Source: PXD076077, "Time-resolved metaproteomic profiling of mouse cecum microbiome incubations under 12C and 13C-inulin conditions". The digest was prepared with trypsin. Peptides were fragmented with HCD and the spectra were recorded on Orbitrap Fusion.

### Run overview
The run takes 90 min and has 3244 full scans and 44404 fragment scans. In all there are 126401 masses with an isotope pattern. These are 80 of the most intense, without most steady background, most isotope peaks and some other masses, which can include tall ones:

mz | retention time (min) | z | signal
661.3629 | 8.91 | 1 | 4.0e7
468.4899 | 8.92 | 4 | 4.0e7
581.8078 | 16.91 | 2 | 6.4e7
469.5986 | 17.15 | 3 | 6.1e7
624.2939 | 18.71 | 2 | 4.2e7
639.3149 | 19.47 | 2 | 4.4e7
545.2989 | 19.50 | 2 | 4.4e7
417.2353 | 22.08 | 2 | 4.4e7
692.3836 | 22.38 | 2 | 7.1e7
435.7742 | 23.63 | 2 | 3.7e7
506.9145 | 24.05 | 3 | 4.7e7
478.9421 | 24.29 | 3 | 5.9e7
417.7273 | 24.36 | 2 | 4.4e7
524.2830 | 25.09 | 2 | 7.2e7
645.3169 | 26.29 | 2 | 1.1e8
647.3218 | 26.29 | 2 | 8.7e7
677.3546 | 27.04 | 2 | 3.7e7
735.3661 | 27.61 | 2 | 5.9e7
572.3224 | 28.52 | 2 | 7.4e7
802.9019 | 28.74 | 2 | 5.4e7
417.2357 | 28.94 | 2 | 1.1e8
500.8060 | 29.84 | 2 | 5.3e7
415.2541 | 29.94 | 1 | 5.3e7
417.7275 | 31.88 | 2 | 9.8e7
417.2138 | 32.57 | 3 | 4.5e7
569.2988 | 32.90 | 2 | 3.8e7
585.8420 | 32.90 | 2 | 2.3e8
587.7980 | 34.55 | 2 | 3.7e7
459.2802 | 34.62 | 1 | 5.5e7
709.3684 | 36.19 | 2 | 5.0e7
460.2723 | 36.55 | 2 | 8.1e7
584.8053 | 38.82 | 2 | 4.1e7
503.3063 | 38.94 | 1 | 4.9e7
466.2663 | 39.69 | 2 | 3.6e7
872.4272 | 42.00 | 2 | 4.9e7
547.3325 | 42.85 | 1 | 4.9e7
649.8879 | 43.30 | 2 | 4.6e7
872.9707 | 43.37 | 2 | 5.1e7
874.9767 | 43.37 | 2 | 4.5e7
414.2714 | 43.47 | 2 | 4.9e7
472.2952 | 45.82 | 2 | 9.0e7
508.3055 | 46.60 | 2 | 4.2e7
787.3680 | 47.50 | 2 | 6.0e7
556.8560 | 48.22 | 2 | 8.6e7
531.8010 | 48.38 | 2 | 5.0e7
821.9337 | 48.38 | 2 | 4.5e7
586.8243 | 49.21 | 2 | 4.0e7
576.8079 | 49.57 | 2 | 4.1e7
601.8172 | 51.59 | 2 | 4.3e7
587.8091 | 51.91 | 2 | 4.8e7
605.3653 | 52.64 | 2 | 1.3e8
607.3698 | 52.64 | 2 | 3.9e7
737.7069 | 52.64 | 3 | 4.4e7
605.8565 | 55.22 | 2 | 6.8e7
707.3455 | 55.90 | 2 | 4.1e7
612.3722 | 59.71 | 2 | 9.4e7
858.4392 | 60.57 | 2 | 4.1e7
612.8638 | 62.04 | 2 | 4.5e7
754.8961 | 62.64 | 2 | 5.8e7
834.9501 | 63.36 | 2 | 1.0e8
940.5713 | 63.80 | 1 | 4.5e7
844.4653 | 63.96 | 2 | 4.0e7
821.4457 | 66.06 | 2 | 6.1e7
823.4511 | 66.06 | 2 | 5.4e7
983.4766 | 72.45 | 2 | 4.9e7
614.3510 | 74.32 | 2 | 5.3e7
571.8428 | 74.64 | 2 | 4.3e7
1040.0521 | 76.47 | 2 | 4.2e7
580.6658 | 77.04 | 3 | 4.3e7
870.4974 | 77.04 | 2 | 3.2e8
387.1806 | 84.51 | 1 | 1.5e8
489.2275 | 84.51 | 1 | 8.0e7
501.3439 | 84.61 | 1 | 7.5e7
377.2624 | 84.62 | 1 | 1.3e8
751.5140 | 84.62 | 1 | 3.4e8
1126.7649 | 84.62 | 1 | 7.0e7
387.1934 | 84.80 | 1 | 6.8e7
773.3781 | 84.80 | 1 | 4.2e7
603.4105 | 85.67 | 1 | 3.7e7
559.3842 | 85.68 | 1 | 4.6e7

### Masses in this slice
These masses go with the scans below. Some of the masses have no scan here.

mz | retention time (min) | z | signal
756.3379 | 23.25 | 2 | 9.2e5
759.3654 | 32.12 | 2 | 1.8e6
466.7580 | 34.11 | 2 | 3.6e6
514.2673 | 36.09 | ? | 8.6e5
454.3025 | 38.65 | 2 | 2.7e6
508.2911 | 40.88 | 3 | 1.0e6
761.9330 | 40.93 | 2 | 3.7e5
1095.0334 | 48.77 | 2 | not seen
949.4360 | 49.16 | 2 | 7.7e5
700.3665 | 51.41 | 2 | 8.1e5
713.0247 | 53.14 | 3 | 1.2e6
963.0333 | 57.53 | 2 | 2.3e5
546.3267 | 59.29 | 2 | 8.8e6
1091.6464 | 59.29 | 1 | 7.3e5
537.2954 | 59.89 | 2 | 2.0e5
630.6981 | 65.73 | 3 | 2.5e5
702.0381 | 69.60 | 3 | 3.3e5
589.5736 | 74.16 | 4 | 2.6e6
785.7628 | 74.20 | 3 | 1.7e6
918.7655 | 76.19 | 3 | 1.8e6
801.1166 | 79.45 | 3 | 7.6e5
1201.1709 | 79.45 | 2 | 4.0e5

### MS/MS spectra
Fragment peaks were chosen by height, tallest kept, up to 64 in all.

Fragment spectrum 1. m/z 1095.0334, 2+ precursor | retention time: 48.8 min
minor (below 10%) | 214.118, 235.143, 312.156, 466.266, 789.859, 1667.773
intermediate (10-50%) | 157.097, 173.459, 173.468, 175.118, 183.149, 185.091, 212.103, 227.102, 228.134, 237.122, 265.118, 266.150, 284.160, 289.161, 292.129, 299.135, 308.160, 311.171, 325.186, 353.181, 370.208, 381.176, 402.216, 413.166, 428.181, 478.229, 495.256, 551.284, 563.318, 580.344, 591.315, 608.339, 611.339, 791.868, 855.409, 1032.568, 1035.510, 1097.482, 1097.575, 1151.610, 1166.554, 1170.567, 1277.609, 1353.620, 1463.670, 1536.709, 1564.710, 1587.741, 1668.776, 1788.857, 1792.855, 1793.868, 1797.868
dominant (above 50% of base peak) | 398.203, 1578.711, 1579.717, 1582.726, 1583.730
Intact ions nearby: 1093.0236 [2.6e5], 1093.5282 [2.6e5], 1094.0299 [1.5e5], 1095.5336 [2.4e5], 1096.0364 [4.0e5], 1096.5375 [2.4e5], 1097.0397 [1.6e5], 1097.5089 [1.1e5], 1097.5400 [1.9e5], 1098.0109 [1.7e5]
Rank 1: SPVNPIPEGEPVDEDYSTIK with an M+3 precursor (90%)
Matched peaks:
* 398.203 = b4+
* 1579.717 = y14+ M+1
* 1578.711 = y14+
* 608.339 = b6+
* 495.256 = b5+
* 311.171 = internal-PVN
* 284.160 = b3+
* 266.150 = b3-H2O+
* 325.186 = internal-NPI
* 580.344 = a6+
* 381.176 = b4-NH3+
* 1166.554 = y10+
* 611.339 = y5+
* 478.229 = b5-NH3+
* 185.091 = b2+
* 413.166 = internal-PEGE
* 157.097 = a2+
* 855.409 = y7+
* 591.315 = b6-NH3+
* 1788.857 = y16+
* 370.208 = a4+
* 312.156 = internal-PVD
* 789.859 = y14++

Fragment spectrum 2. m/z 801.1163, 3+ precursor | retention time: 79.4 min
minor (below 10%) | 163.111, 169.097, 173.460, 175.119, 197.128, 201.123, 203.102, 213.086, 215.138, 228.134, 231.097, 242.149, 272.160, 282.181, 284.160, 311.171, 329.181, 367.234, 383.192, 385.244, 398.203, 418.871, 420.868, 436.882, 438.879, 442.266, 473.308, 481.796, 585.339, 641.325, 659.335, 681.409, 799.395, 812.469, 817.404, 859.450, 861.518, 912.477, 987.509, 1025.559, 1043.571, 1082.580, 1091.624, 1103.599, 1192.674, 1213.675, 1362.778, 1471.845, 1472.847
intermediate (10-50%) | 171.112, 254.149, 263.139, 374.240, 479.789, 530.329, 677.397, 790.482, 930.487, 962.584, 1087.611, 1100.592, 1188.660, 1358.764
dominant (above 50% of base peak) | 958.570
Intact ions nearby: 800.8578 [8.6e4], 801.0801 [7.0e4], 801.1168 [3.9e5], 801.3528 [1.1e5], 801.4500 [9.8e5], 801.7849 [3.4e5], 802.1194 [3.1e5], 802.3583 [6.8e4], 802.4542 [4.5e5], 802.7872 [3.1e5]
Rank 1: GLASSSGVSALLGITEPALFGVNLK (99%)
Matched peaks:
* 958.570 = y9+
* 1188.660 = y11+
* 479.789 = y9++
* 677.397 = y6+
* 530.329 = y5+
* 1100.592 = b13+
* 1087.611 = y10+
* 790.482 = y7+
* 1358.764 = y13+
* 930.487 = b11+
* 171.112 = b2+
* 374.240 = y3+
* 254.149 = internal-LAS-H2O
* 242.149 = b3+
* 861.518 = y8+
* 169.097 = internal-PA
* 329.181 = b4+
* 1043.571 = b12+
* 1082.580 = b13-H2O+
* 231.097 = internal-TE
* 912.477 = b11-H2O+
* 197.128 = internal-IT-H2O
* 282.181 = internal-PAL
* 659.335 = b8+
* 272.160 = internal-LAS
* 817.404 = b10+
* 799.395 = b10-H2O+
* 641.325 = b8-H2O+
* 1213.675 = b14+
* 1025.559 = b12-H2O+
* 213.086 = internal-TE-H2O
* 398.203 = b5-H2O+
* 203.102 = internal-TE-CO
* 215.138 = internal-IT
* 1472.847 = y14+ M+1
* 1471.845 = y14+
* 311.171 = b4-H2O+
* 585.339 = internal-PALFGV
* 473.308 = y4+
* 228.134 = internal-NL
* 385.244 = internal-SALL

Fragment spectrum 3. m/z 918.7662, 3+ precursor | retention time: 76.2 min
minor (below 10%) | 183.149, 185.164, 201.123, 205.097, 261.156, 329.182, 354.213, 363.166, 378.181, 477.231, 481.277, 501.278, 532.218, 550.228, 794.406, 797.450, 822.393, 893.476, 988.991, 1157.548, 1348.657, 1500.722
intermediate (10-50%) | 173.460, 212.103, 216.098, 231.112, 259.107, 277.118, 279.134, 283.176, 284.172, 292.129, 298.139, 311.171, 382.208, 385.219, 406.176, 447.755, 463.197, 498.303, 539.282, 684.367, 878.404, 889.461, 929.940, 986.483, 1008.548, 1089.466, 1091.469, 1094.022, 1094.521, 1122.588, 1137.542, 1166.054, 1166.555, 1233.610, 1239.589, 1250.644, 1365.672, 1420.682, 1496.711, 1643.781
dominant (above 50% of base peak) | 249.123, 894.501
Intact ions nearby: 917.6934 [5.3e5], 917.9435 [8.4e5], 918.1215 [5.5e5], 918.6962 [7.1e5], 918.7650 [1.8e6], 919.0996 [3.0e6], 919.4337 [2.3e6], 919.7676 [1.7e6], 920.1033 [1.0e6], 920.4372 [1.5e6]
Rank 1: EFFGSSQLSQFMDQNNPLGELTHK (99%)
Matched peaks:
* 249.123 = a2+
* 894.501 = y8+
* 277.118 = b2+
* 1166.555 = y21++ M+1
* 684.367 = y6+
* 406.176 = b3-H2O+
* 1166.054 = y21++
* 1094.521 = y19++ M+1
* 259.107 = b2-H2O+
* 385.219 = y3+
* 311.171 = internal-SQL-H2O
* 929.940 = y16++
* 1239.589 = y22++
* 463.197 = b4-H2O+
* 1365.672 = y12+
* 986.483 = y17++
* 382.208 = internal-NPLG
* 1008.548 = y9+
* 212.103 = internal-NP
* 498.303 = y4+
* 216.098 = internal-SQ
* 447.755 = y8++
* 1122.588 = y10+
* 1137.542 = y20++
* 1094.022 = y19++
* 1496.711 = y13+
* 1643.781 = y14+
* 284.172 = y2+
* 1233.610 = y11-NH3+
* 1250.644 = y11+
* 292.129 = internal-FGS
* 878.404 = b8-H2O+
* 550.228 = b5-H2O+
* 822.393 = y14++
* 481.277 = y4-NH3+
* 797.450 = y7+
* 329.182 = internal-SQL
* 201.123 = internal-LS
* 1157.548 = y21-NH3++
* 1348.657 = y12-NH3+
* 205.097 = internal-FG
* 363.166 = internal-SQF

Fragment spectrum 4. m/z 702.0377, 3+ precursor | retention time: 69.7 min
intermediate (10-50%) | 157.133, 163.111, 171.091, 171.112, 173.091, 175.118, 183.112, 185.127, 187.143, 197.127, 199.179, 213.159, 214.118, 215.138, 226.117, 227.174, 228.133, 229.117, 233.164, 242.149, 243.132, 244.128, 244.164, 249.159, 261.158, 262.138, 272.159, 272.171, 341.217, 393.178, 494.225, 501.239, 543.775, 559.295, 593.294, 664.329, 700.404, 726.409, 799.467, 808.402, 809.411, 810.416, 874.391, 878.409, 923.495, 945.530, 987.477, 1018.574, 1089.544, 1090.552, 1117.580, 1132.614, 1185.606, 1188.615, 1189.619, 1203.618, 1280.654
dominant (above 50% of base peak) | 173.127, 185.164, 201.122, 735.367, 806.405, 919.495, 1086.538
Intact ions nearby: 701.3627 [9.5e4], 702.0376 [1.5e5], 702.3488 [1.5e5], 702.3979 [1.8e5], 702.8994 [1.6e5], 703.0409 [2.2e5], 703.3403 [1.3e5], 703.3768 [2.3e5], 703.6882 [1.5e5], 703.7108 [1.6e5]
Rank 1: VLDKPFVGDDVLAAAVTMDK (99%)
Matched peaks:
* 806.405 = y8+
* 919.495 = y9+
* 735.367 = y7+
* 1086.538 = b10+
* 185.164 = a2+
* 664.329 = y6+
* 1185.606 = b11+
* 494.225 = y4+
* 213.159 = b2+
* 593.294 = y5+
* 543.775 = b10++
* 262.138 = y2+
* 272.159 = internal-AVT
* 242.149 = internal-AAV
* 799.467 = b7+
* 214.118 = internal-AAA
* 393.178 = y3+
* 244.128 = y2-H2O+
* 700.404 = b6+

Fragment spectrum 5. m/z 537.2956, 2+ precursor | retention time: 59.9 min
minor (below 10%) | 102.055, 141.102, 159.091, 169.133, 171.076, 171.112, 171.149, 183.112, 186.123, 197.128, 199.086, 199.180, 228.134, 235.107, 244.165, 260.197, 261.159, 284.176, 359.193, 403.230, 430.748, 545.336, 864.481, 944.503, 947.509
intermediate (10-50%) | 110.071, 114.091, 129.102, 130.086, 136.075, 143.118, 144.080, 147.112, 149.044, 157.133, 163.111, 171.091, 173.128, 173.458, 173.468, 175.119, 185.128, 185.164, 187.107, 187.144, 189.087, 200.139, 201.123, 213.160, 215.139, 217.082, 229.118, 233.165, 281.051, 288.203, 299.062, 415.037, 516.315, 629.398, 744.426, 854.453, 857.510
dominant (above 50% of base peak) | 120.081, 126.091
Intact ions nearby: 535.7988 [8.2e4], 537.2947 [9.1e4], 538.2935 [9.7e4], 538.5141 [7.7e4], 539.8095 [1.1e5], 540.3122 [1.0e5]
Rank 1: SELDLLDIR (95%)
Matched peaks:
* 288.203 = y2+
* 217.082 = b2+
* 189.087 = a2+
* 744.426 = y6+
* 857.510 = y7+
* 175.119 = y1+
* 629.398 = y5+
* 516.315 = y4+
* 403.230 = y3+
* 102.055 = E immonium

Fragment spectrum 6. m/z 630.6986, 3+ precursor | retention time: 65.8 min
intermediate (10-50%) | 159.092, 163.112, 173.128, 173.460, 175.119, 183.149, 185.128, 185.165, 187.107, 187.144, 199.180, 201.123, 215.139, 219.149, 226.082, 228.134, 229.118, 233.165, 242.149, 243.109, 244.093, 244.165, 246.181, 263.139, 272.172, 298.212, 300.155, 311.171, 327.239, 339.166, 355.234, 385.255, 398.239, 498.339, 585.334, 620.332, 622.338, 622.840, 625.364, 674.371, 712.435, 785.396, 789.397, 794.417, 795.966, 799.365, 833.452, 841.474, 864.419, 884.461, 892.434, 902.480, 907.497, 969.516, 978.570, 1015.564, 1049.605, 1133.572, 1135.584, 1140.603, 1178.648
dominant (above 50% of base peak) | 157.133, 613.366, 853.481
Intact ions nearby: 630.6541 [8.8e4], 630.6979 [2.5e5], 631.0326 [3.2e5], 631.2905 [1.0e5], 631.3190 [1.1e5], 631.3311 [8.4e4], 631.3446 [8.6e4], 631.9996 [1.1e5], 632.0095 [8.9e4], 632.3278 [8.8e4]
Rank 1: AIN(deam)QIRPLAAEVDIIPR (99%)
Matched peaks:
* 853.481 = y15++
* 157.133 = a2+
* 613.366 = y5+
* 498.339 = y4+
* 185.128 = b2+
* 175.119 = y1+
* 712.435 = y6+
* 1178.648 = b11+
* 272.172 = y2+
* 300.155 = b3+
* 795.966 = y14++
* 841.474 = y7+
* 1049.605 = b10+
* 385.255 = y3+
* 978.570 = b9+

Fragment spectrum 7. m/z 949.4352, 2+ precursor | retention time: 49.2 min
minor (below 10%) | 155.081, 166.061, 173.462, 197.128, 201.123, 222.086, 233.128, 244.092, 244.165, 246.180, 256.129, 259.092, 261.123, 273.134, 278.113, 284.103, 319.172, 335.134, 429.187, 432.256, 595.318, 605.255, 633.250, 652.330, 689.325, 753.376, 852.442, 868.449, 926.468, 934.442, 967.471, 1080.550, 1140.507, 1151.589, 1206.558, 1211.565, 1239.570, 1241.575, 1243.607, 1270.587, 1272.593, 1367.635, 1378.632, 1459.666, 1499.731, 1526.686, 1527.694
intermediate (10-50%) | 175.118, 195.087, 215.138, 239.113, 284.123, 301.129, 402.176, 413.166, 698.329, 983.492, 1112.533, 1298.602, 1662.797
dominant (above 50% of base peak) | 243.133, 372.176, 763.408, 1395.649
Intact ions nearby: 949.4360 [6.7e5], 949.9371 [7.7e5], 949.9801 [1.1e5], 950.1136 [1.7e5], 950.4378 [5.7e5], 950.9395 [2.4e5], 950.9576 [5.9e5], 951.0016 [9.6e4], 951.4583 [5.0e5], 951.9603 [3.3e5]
Rank 1: LEEMPGEEGYPAYLGSR (99%)
Matched peaks:
* 1395.649 = y13+
* 372.176 = b3+
* 763.408 = y7+
* 243.133 = b2+
* 983.492 = y9+
* 698.329 = y13++
* 215.138 = a2+
* 1112.533 = y10+
* 1298.602 = y12+
* 284.123 = internal-PGE
* 413.166 = internal-PGEE
* 175.118 = y1+
* 432.256 = y4+
* 1241.575 = y11+
* 319.172 = y3+
* 926.468 = y8+
* 259.092 = internal-EE
* 633.250 = internal-PGEEGY
* 233.128 = internal-YP-CO
* 595.318 = y5+
* 1527.694 = y14+ M+1
* 261.123 = internal-YP
* 155.081 = internal-PG
* 1378.632 = y13-NH3+
* 689.325 = y13-H2O++
* 1526.686 = y14+

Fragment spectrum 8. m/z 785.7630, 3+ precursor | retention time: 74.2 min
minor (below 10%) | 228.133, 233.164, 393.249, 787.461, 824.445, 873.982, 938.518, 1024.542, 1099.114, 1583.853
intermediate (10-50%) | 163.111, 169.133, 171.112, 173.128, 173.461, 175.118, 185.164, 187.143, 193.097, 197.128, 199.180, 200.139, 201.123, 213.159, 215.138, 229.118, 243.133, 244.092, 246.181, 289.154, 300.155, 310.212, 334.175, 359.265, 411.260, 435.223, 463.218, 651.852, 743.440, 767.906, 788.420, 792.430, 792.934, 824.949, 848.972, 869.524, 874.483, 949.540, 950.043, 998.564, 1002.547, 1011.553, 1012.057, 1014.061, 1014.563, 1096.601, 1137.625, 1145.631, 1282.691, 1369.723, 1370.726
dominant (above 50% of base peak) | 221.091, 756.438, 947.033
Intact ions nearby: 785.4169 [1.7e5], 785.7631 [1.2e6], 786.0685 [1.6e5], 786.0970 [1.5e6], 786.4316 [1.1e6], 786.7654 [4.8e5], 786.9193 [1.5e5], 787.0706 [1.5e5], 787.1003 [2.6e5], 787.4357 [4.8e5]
Rank 1: YGIEPVITLSHFEIPYHLVK (99%)
Matched peaks:
* 947.033 = y16++
* 756.438 = y6+
* 221.091 = b2+
* 334.175 = b3+
* 463.218 = b4+
* 243.133 = internal-IE
* 1012.057 = y17++ M+1
* 197.128 = internal-PV
* 215.138 = internal-IT
* 1370.726 = y11+ M+1
* 1002.547 = y17-H2O++
* 1369.723 = y11+
* 1145.631 = y9+
* 435.223 = a4+
* 792.934 = y13++ M+1
* 169.133 = internal-PV-CO
* 1096.601 = y19++
* 848.972 = y14++
* 300.155 = internal-GIE
* 201.123 = internal-LS
* 1011.553 = y17++
* 310.212 = internal-PVI
* 1282.691 = y10+
* 792.430 = y13++
* 171.112 = internal-GI
* 173.128 = internal-LS-CO
* 185.164 = internal-VI-CO
* 187.143 = internal-IT-CO
* 246.181 = y2+
* 411.260 = internal-PVIT
* 998.564 = y8+
* 869.524 = y7+
* 193.097 = a2+
* 359.265 = y3+
* 213.159 = internal-VI
* 1583.853 = y13+
* 938.518 = y16-NH3++

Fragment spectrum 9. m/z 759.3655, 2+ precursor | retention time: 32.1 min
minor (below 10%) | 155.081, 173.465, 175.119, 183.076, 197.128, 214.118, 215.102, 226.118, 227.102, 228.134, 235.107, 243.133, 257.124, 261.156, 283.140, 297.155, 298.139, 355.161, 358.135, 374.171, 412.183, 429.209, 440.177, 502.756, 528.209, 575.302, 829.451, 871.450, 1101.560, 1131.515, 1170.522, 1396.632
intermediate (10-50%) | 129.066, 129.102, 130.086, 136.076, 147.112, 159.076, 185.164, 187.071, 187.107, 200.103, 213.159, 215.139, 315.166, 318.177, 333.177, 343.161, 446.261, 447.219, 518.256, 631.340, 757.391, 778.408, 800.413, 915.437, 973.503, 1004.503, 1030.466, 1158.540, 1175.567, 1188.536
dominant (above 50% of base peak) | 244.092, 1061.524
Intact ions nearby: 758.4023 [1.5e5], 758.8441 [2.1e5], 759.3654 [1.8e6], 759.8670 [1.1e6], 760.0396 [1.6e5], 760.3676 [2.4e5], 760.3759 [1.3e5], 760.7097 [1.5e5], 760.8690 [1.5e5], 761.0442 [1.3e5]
Rank 1: GADVNGPEFIAEGNK (99%)
Matched peaks:
* 244.092 = b3+
* 1061.524 = y10+
* 518.256 = y5+
* 1175.567 = y11+
* 1004.503 = y9+
* 187.107 = internal-DV-CO
* 315.166 = a4+
* 318.177 = y3+
* 129.102 = y1-H2O+
* 147.112 = y1+
* 631.340 = y6+
* 447.219 = y4+
* 778.408 = y7+
* 1158.540 = y11-NH3+
* 129.066 = b2+
* 159.076 = internal-AD-CO
* 187.071 = internal-AD
* 130.086 = y1-NH3+
* 343.161 = b4+
* 261.156 = y2+
* 429.209 = y4-H2O+
* 227.102 = internal-PE
* 374.171 = internal-PEF
* 440.177 = b5-NH3+
* 214.118 = internal-VN
* 215.102 = internal-DV
* 502.756 = y9++
* 155.081 = internal-GP

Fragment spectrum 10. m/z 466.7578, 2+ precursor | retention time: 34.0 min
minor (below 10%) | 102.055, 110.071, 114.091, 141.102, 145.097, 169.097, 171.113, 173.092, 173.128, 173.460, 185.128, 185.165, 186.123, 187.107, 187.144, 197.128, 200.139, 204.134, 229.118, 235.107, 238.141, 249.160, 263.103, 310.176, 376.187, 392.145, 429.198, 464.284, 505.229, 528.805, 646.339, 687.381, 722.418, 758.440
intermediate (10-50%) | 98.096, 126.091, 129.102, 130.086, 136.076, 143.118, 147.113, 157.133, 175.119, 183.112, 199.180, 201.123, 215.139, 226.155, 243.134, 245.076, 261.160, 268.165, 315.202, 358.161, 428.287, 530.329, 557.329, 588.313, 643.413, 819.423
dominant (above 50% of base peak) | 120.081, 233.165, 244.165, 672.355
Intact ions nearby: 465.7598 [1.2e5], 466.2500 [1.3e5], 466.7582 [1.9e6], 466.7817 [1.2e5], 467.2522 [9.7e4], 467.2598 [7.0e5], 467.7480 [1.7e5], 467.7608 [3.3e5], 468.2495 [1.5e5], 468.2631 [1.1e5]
Rank 1: IFDEIAPK (50%); LFDEIAPK (50%)
Matched peaks, assuming the first:
* 244.165 = y2+
* 120.081 = F immonium
* 233.165 = a2+
* 672.355 = y6+
* 819.423 = y7+
* 129.102 = y1-H2O+
* 315.202 = y3+
* 147.113 = y1+
* 261.160 = b2+
* 215.139 = internal-EI-CO
* 243.134 = internal-EI
* 130.086 = y1-NH3+
* 358.161 = internal-DEI
* 226.155 = y2-H2O+
* 245.076 = internal-DE
* 557.329 = y5+
* 428.287 = y4+
* 157.133 = internal-IA-CO
* 392.145 = internal-FDE
* 102.055 = E immonium
* 429.198 = internal-DEIA
* 263.103 = internal-FD
* 505.229 = b4+
* 185.128 = internal-IA
* 141.102 = internal-AP-CO
* 235.107 = internal-FD-CO
* 376.187 = b3+
* 169.097 = internal-AP

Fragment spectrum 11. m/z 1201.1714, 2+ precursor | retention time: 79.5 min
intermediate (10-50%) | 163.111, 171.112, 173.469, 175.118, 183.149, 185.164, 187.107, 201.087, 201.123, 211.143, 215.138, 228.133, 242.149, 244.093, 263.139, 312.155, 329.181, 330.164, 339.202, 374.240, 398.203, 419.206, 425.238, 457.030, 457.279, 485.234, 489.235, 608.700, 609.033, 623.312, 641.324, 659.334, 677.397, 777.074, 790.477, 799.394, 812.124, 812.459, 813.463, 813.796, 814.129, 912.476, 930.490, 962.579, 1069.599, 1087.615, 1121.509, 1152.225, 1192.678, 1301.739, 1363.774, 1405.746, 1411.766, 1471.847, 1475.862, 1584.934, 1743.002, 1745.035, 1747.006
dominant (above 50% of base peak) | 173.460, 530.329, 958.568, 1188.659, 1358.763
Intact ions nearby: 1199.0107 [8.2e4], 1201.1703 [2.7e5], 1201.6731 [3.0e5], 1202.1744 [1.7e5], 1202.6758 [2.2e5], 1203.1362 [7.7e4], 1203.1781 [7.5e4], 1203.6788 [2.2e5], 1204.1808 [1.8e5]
The same neutral mass as scan 2, at another charge and at about the same time. Recurring here: that scan's y5+, y6+, y7+, y9+, y10+, y11+, y13+ and y14+.
Rank 1: GLASSSGVSALLGITEPALFGVNLK (99%)
Matched peaks:
* 1358.763 = y13+
* 958.568 = y9+
* 1188.659 = y11+
* 530.329 = y5+
* 1471.847 = y14+
* 677.397 = y6+
* 1301.739 = y12+
* 374.240 = y3+
* 1584.934 = y15+
* 329.181 = b4+
* 1743.002 = y17+
* 1087.615 = y10+
* 242.149 = b3+
* 790.477 = y7+
* 659.334 = b8+
* 215.138 = internal-IT
* 799.394 = b10-H2O+
* 228.133 = internal-NL
* 641.324 = b8-H2O+
* 912.476 = b11-H2O+
* 930.490 = b11+
* 171.112 = b2+
* 485.234 = b6-H2O+
* 187.107 = internal-VS
* 398.203 = b5-H2O+
* 1069.599 = y10-H2O+

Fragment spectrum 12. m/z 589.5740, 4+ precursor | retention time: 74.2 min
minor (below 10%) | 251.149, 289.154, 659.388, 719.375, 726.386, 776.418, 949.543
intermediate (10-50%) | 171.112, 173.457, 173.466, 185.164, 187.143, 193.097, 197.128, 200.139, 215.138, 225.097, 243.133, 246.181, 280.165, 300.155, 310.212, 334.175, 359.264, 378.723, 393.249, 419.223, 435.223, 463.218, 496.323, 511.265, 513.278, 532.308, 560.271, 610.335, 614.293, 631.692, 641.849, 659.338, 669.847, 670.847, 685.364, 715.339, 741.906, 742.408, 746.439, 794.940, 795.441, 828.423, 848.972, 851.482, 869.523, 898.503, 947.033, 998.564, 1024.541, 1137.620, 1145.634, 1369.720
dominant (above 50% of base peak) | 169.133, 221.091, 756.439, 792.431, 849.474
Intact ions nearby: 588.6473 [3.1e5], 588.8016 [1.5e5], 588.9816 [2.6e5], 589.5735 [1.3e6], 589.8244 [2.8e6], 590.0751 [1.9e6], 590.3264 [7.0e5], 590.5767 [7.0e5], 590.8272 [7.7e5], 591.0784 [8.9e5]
The same neutral mass as scan 8, in a different charge state and at about the same time. The peaks in common include that scan's y6+, y7+, y8+, y9+, y11+, y13++, y14++ and y16++.
Rank 1: YGIEPVITLSHFEIPYHLVK (99%)
Matched peaks:
* 756.439 = y6+
* 849.474 = y14++ M+1
* 792.431 = y13++
* 169.133 = internal-PV-CO
* 221.091 = b2+
* 848.972 = y14++
* 197.128 = internal-PV
* 463.218 = b4+
* 215.138 = internal-IT
* 1145.634 = y9+
* 243.133 = internal-IE
* 659.338 = b6+
* 947.033 = y16++
* 378.723 = y6++
* 334.175 = b3+
* 246.181 = y2+
* 998.564 = y8+
* 171.112 = internal-GI
* 496.323 = y4+
* 359.264 = y3+
* 193.097 = a2+
* 869.523 = y7+
* 560.271 = b5+
* 685.364 = y11++
* 187.143 = internal-IT-CO
* 610.335 = internal-PYHLV
* 631.692 = y16+++
* 641.849 = y10++
* 898.503 = y15++
* 435.223 = a4+
* 511.265 = internal-IPYH
* 225.097 = internal-SH
* 742.408 = y12++ M+1
* 300.155 = internal-GIE
* 513.278 = internal-YHLV
* 1369.720 = y11+
* 310.212 = internal-PVI
* 741.906 = y12++
* 659.388 = y5+
* 251.149 = internal-HL

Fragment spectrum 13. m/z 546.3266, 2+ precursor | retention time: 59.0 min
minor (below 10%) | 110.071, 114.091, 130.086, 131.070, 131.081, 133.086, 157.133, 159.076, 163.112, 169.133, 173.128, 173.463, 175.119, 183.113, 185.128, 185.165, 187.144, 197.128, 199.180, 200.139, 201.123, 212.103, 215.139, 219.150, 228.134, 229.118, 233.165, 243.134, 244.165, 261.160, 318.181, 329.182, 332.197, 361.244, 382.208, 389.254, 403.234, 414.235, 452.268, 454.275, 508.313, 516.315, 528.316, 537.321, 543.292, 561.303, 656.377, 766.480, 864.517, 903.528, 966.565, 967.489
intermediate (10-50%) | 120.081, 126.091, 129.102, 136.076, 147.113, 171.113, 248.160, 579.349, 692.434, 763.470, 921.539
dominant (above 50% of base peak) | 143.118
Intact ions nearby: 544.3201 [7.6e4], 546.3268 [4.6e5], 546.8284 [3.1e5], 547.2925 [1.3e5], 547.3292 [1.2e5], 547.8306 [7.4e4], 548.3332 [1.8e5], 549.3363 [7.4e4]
Rank 1: GIGTALAFITK (99%)
Matched peaks:
* 143.118 = a2+
* 921.539 = y9+
* 120.081 = F immonium
* 763.470 = y7+
* 171.113 = b2+
* 692.434 = y6+
* 579.349 = y5+
* 248.160 = y2+
* 147.113 = y1+
* 129.102 = y1-H2O+
* 508.313 = y4+
* 452.268 = y9-H2O++
* 361.244 = y3+
* 903.528 = y9-H2O+
* 537.321 = prec-H2O++
* 228.134 = b3+
* 215.139 = internal-IT
* 130.086 = y1-NH3+
* 157.133 = internal-AL-CO
* 159.076 = internal-GT
* 187.144 = internal-IT-CO
* 261.160 = internal-FI
* 864.517 = y8+
* 382.208 = b5-H2O+
* 185.128 = internal-AL
* 233.165 = internal-FI-CO
* 131.081 = internal-GT-CO
* 332.197 = internal-LAF
* 403.234 = internal-ALAF
* 329.182 = b4+
* 200.139 = a3+
* 197.128 = internal-IT-H2O

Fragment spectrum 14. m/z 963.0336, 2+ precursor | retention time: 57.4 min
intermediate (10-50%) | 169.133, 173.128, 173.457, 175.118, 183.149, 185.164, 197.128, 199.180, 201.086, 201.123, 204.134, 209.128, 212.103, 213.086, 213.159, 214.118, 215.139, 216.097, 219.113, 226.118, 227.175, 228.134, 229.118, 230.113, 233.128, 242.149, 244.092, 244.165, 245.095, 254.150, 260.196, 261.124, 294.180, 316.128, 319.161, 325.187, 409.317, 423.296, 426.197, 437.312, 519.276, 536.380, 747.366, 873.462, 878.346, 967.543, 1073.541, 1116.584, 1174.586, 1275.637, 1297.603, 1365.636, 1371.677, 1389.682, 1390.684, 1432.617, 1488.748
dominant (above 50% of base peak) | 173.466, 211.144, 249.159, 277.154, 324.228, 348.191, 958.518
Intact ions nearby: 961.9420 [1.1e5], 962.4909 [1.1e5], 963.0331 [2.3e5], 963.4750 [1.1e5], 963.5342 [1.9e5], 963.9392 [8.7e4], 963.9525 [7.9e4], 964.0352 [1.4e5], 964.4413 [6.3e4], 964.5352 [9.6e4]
Rank 1: LPIIVNTTDPAATVTVDGK (99%)
Matched peaks:
* 324.228 = b3+
* 211.144 = b2+
* 958.518 = y10+
* 183.149 = a2+
* 437.312 = b4+
* 1390.684 = y14+ M+1
* 519.276 = y5+
* 1389.682 = y14+
* 204.134 = y2+
* 1488.748 = y15+
* 423.296 = internal-PIIV
* 409.317 = a4+
* 319.161 = y3+
* 536.380 = b5+
* 1174.586 = y12+
* 1275.637 = y13+
* 1073.541 = y11+
* 967.543 = b9+
* 1371.677 = y14-H2O+

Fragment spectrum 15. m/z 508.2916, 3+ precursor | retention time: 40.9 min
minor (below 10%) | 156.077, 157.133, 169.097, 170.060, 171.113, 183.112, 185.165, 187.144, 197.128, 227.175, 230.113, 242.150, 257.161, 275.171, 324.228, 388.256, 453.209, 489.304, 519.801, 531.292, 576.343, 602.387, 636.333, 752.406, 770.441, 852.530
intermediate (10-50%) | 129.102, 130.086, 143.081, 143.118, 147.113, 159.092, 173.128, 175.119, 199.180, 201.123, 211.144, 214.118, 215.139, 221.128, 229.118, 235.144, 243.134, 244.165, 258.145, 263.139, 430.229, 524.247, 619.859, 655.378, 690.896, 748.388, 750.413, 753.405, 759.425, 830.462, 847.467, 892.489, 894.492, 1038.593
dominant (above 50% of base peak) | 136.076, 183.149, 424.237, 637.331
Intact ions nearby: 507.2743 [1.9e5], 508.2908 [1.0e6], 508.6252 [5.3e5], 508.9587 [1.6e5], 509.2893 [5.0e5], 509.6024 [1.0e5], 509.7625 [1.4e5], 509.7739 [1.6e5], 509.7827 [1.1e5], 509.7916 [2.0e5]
Rank 1: AAAASLGEHILTLQK (99%)
Matched peaks:
* 143.081 = b2+
* 129.102 = y1-H2O+
* 147.113 = y1+
* 690.896 = y13++
* 619.859 = y11++
* 655.378 = y12++
* 258.145 = y2-NH3+
* 130.086 = y1-NH3+
* 214.118 = b3+
* 1038.593 = y9+
* 602.387 = y5+
* 576.343 = y10++
* 489.304 = y4+
* 519.801 = y9++
* 275.171 = y2+
* 852.530 = y7+
* 257.161 = y2-H2O+
* 388.256 = y3+

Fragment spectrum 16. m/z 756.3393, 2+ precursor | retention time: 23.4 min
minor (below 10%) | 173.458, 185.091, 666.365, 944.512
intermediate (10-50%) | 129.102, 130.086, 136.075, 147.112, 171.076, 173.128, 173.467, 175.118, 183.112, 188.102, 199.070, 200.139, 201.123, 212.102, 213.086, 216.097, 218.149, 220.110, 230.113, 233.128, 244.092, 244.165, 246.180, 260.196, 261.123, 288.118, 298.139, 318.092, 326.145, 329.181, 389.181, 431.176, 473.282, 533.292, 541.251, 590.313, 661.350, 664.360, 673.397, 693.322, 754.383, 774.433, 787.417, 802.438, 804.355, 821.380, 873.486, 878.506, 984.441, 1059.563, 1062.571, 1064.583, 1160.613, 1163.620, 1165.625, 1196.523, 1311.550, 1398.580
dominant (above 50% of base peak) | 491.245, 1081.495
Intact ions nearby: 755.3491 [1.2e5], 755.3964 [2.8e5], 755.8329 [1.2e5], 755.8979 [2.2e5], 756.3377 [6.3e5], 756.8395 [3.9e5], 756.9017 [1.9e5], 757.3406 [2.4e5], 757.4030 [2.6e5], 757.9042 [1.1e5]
Rank 1: LSDDPYQC(cam)GTEVK (99%)
Matched peaks:
* 1081.495 = y9+
* 147.112 = y1+
* 129.102 = y1-H2O+
* 201.123 = b2+
* 693.322 = y6+
* 173.128 = a2+
* 541.251 = y9++
* 318.092 = internal-SDD
* 136.075 = Y immonium
* 431.176 = b4+
* 821.380 = y7+
* 984.441 = y8+
* 130.086 = y1-NH3+
* 533.292 = y5+
* 246.180 = y2+
* 389.181 = internal-PYQ
* 1196.523 = y10+
* 804.355 = y7-NH3+
* 233.128 = internal-PY-CO
* 1311.550 = y11+
* 1398.580 = y12+
* 213.086 = internal-DP
* 298.139 = b3-H2O+
* 288.118 = internal-GTE
* 183.112 = b2-H2O+
* 261.123 = internal-PY
* 185.091 = internal-DP-CO

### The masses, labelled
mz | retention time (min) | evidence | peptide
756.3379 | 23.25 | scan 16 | LSDDPYQC(cam)GTEVK
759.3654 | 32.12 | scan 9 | GADVNGPEFIAEGNK
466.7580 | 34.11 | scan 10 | IFDEIAPK (I or L uncertain)
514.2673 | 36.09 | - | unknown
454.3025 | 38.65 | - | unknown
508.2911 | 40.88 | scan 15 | AAAASLGEHILTLQK
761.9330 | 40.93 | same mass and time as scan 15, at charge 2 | AAAASLGEHILTLQK
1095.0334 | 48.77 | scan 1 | SPVNPIPEGEPVDEDYSTIK with an M+3 precursor
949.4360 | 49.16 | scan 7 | LEEMPGEEGYPAYLGSR
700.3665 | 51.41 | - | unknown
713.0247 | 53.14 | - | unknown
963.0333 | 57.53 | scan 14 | LPIIVNTTDPAATVTVDGK
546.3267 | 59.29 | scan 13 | GIGTALAFITK
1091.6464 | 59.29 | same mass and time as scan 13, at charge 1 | GIGTALAFITK
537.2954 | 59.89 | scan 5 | SELDLLDIR
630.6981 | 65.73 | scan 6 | AIN(deam)QIRPLAAEVDIIPR
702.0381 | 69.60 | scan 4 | VLDKPFVGDDVLAAAVTMDK
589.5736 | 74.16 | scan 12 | YGIEPVITLSHFEIPYHLVK
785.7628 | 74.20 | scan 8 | YGIEPVITLSHFEIPYHLVK
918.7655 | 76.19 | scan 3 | EFFGSSQLSQFMDQNNPLGELTHK
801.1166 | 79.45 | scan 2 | GLASSSGVSALLGITEPALFGVNLK
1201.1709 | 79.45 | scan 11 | GLASSSGVSALLGITEPALFGVNLK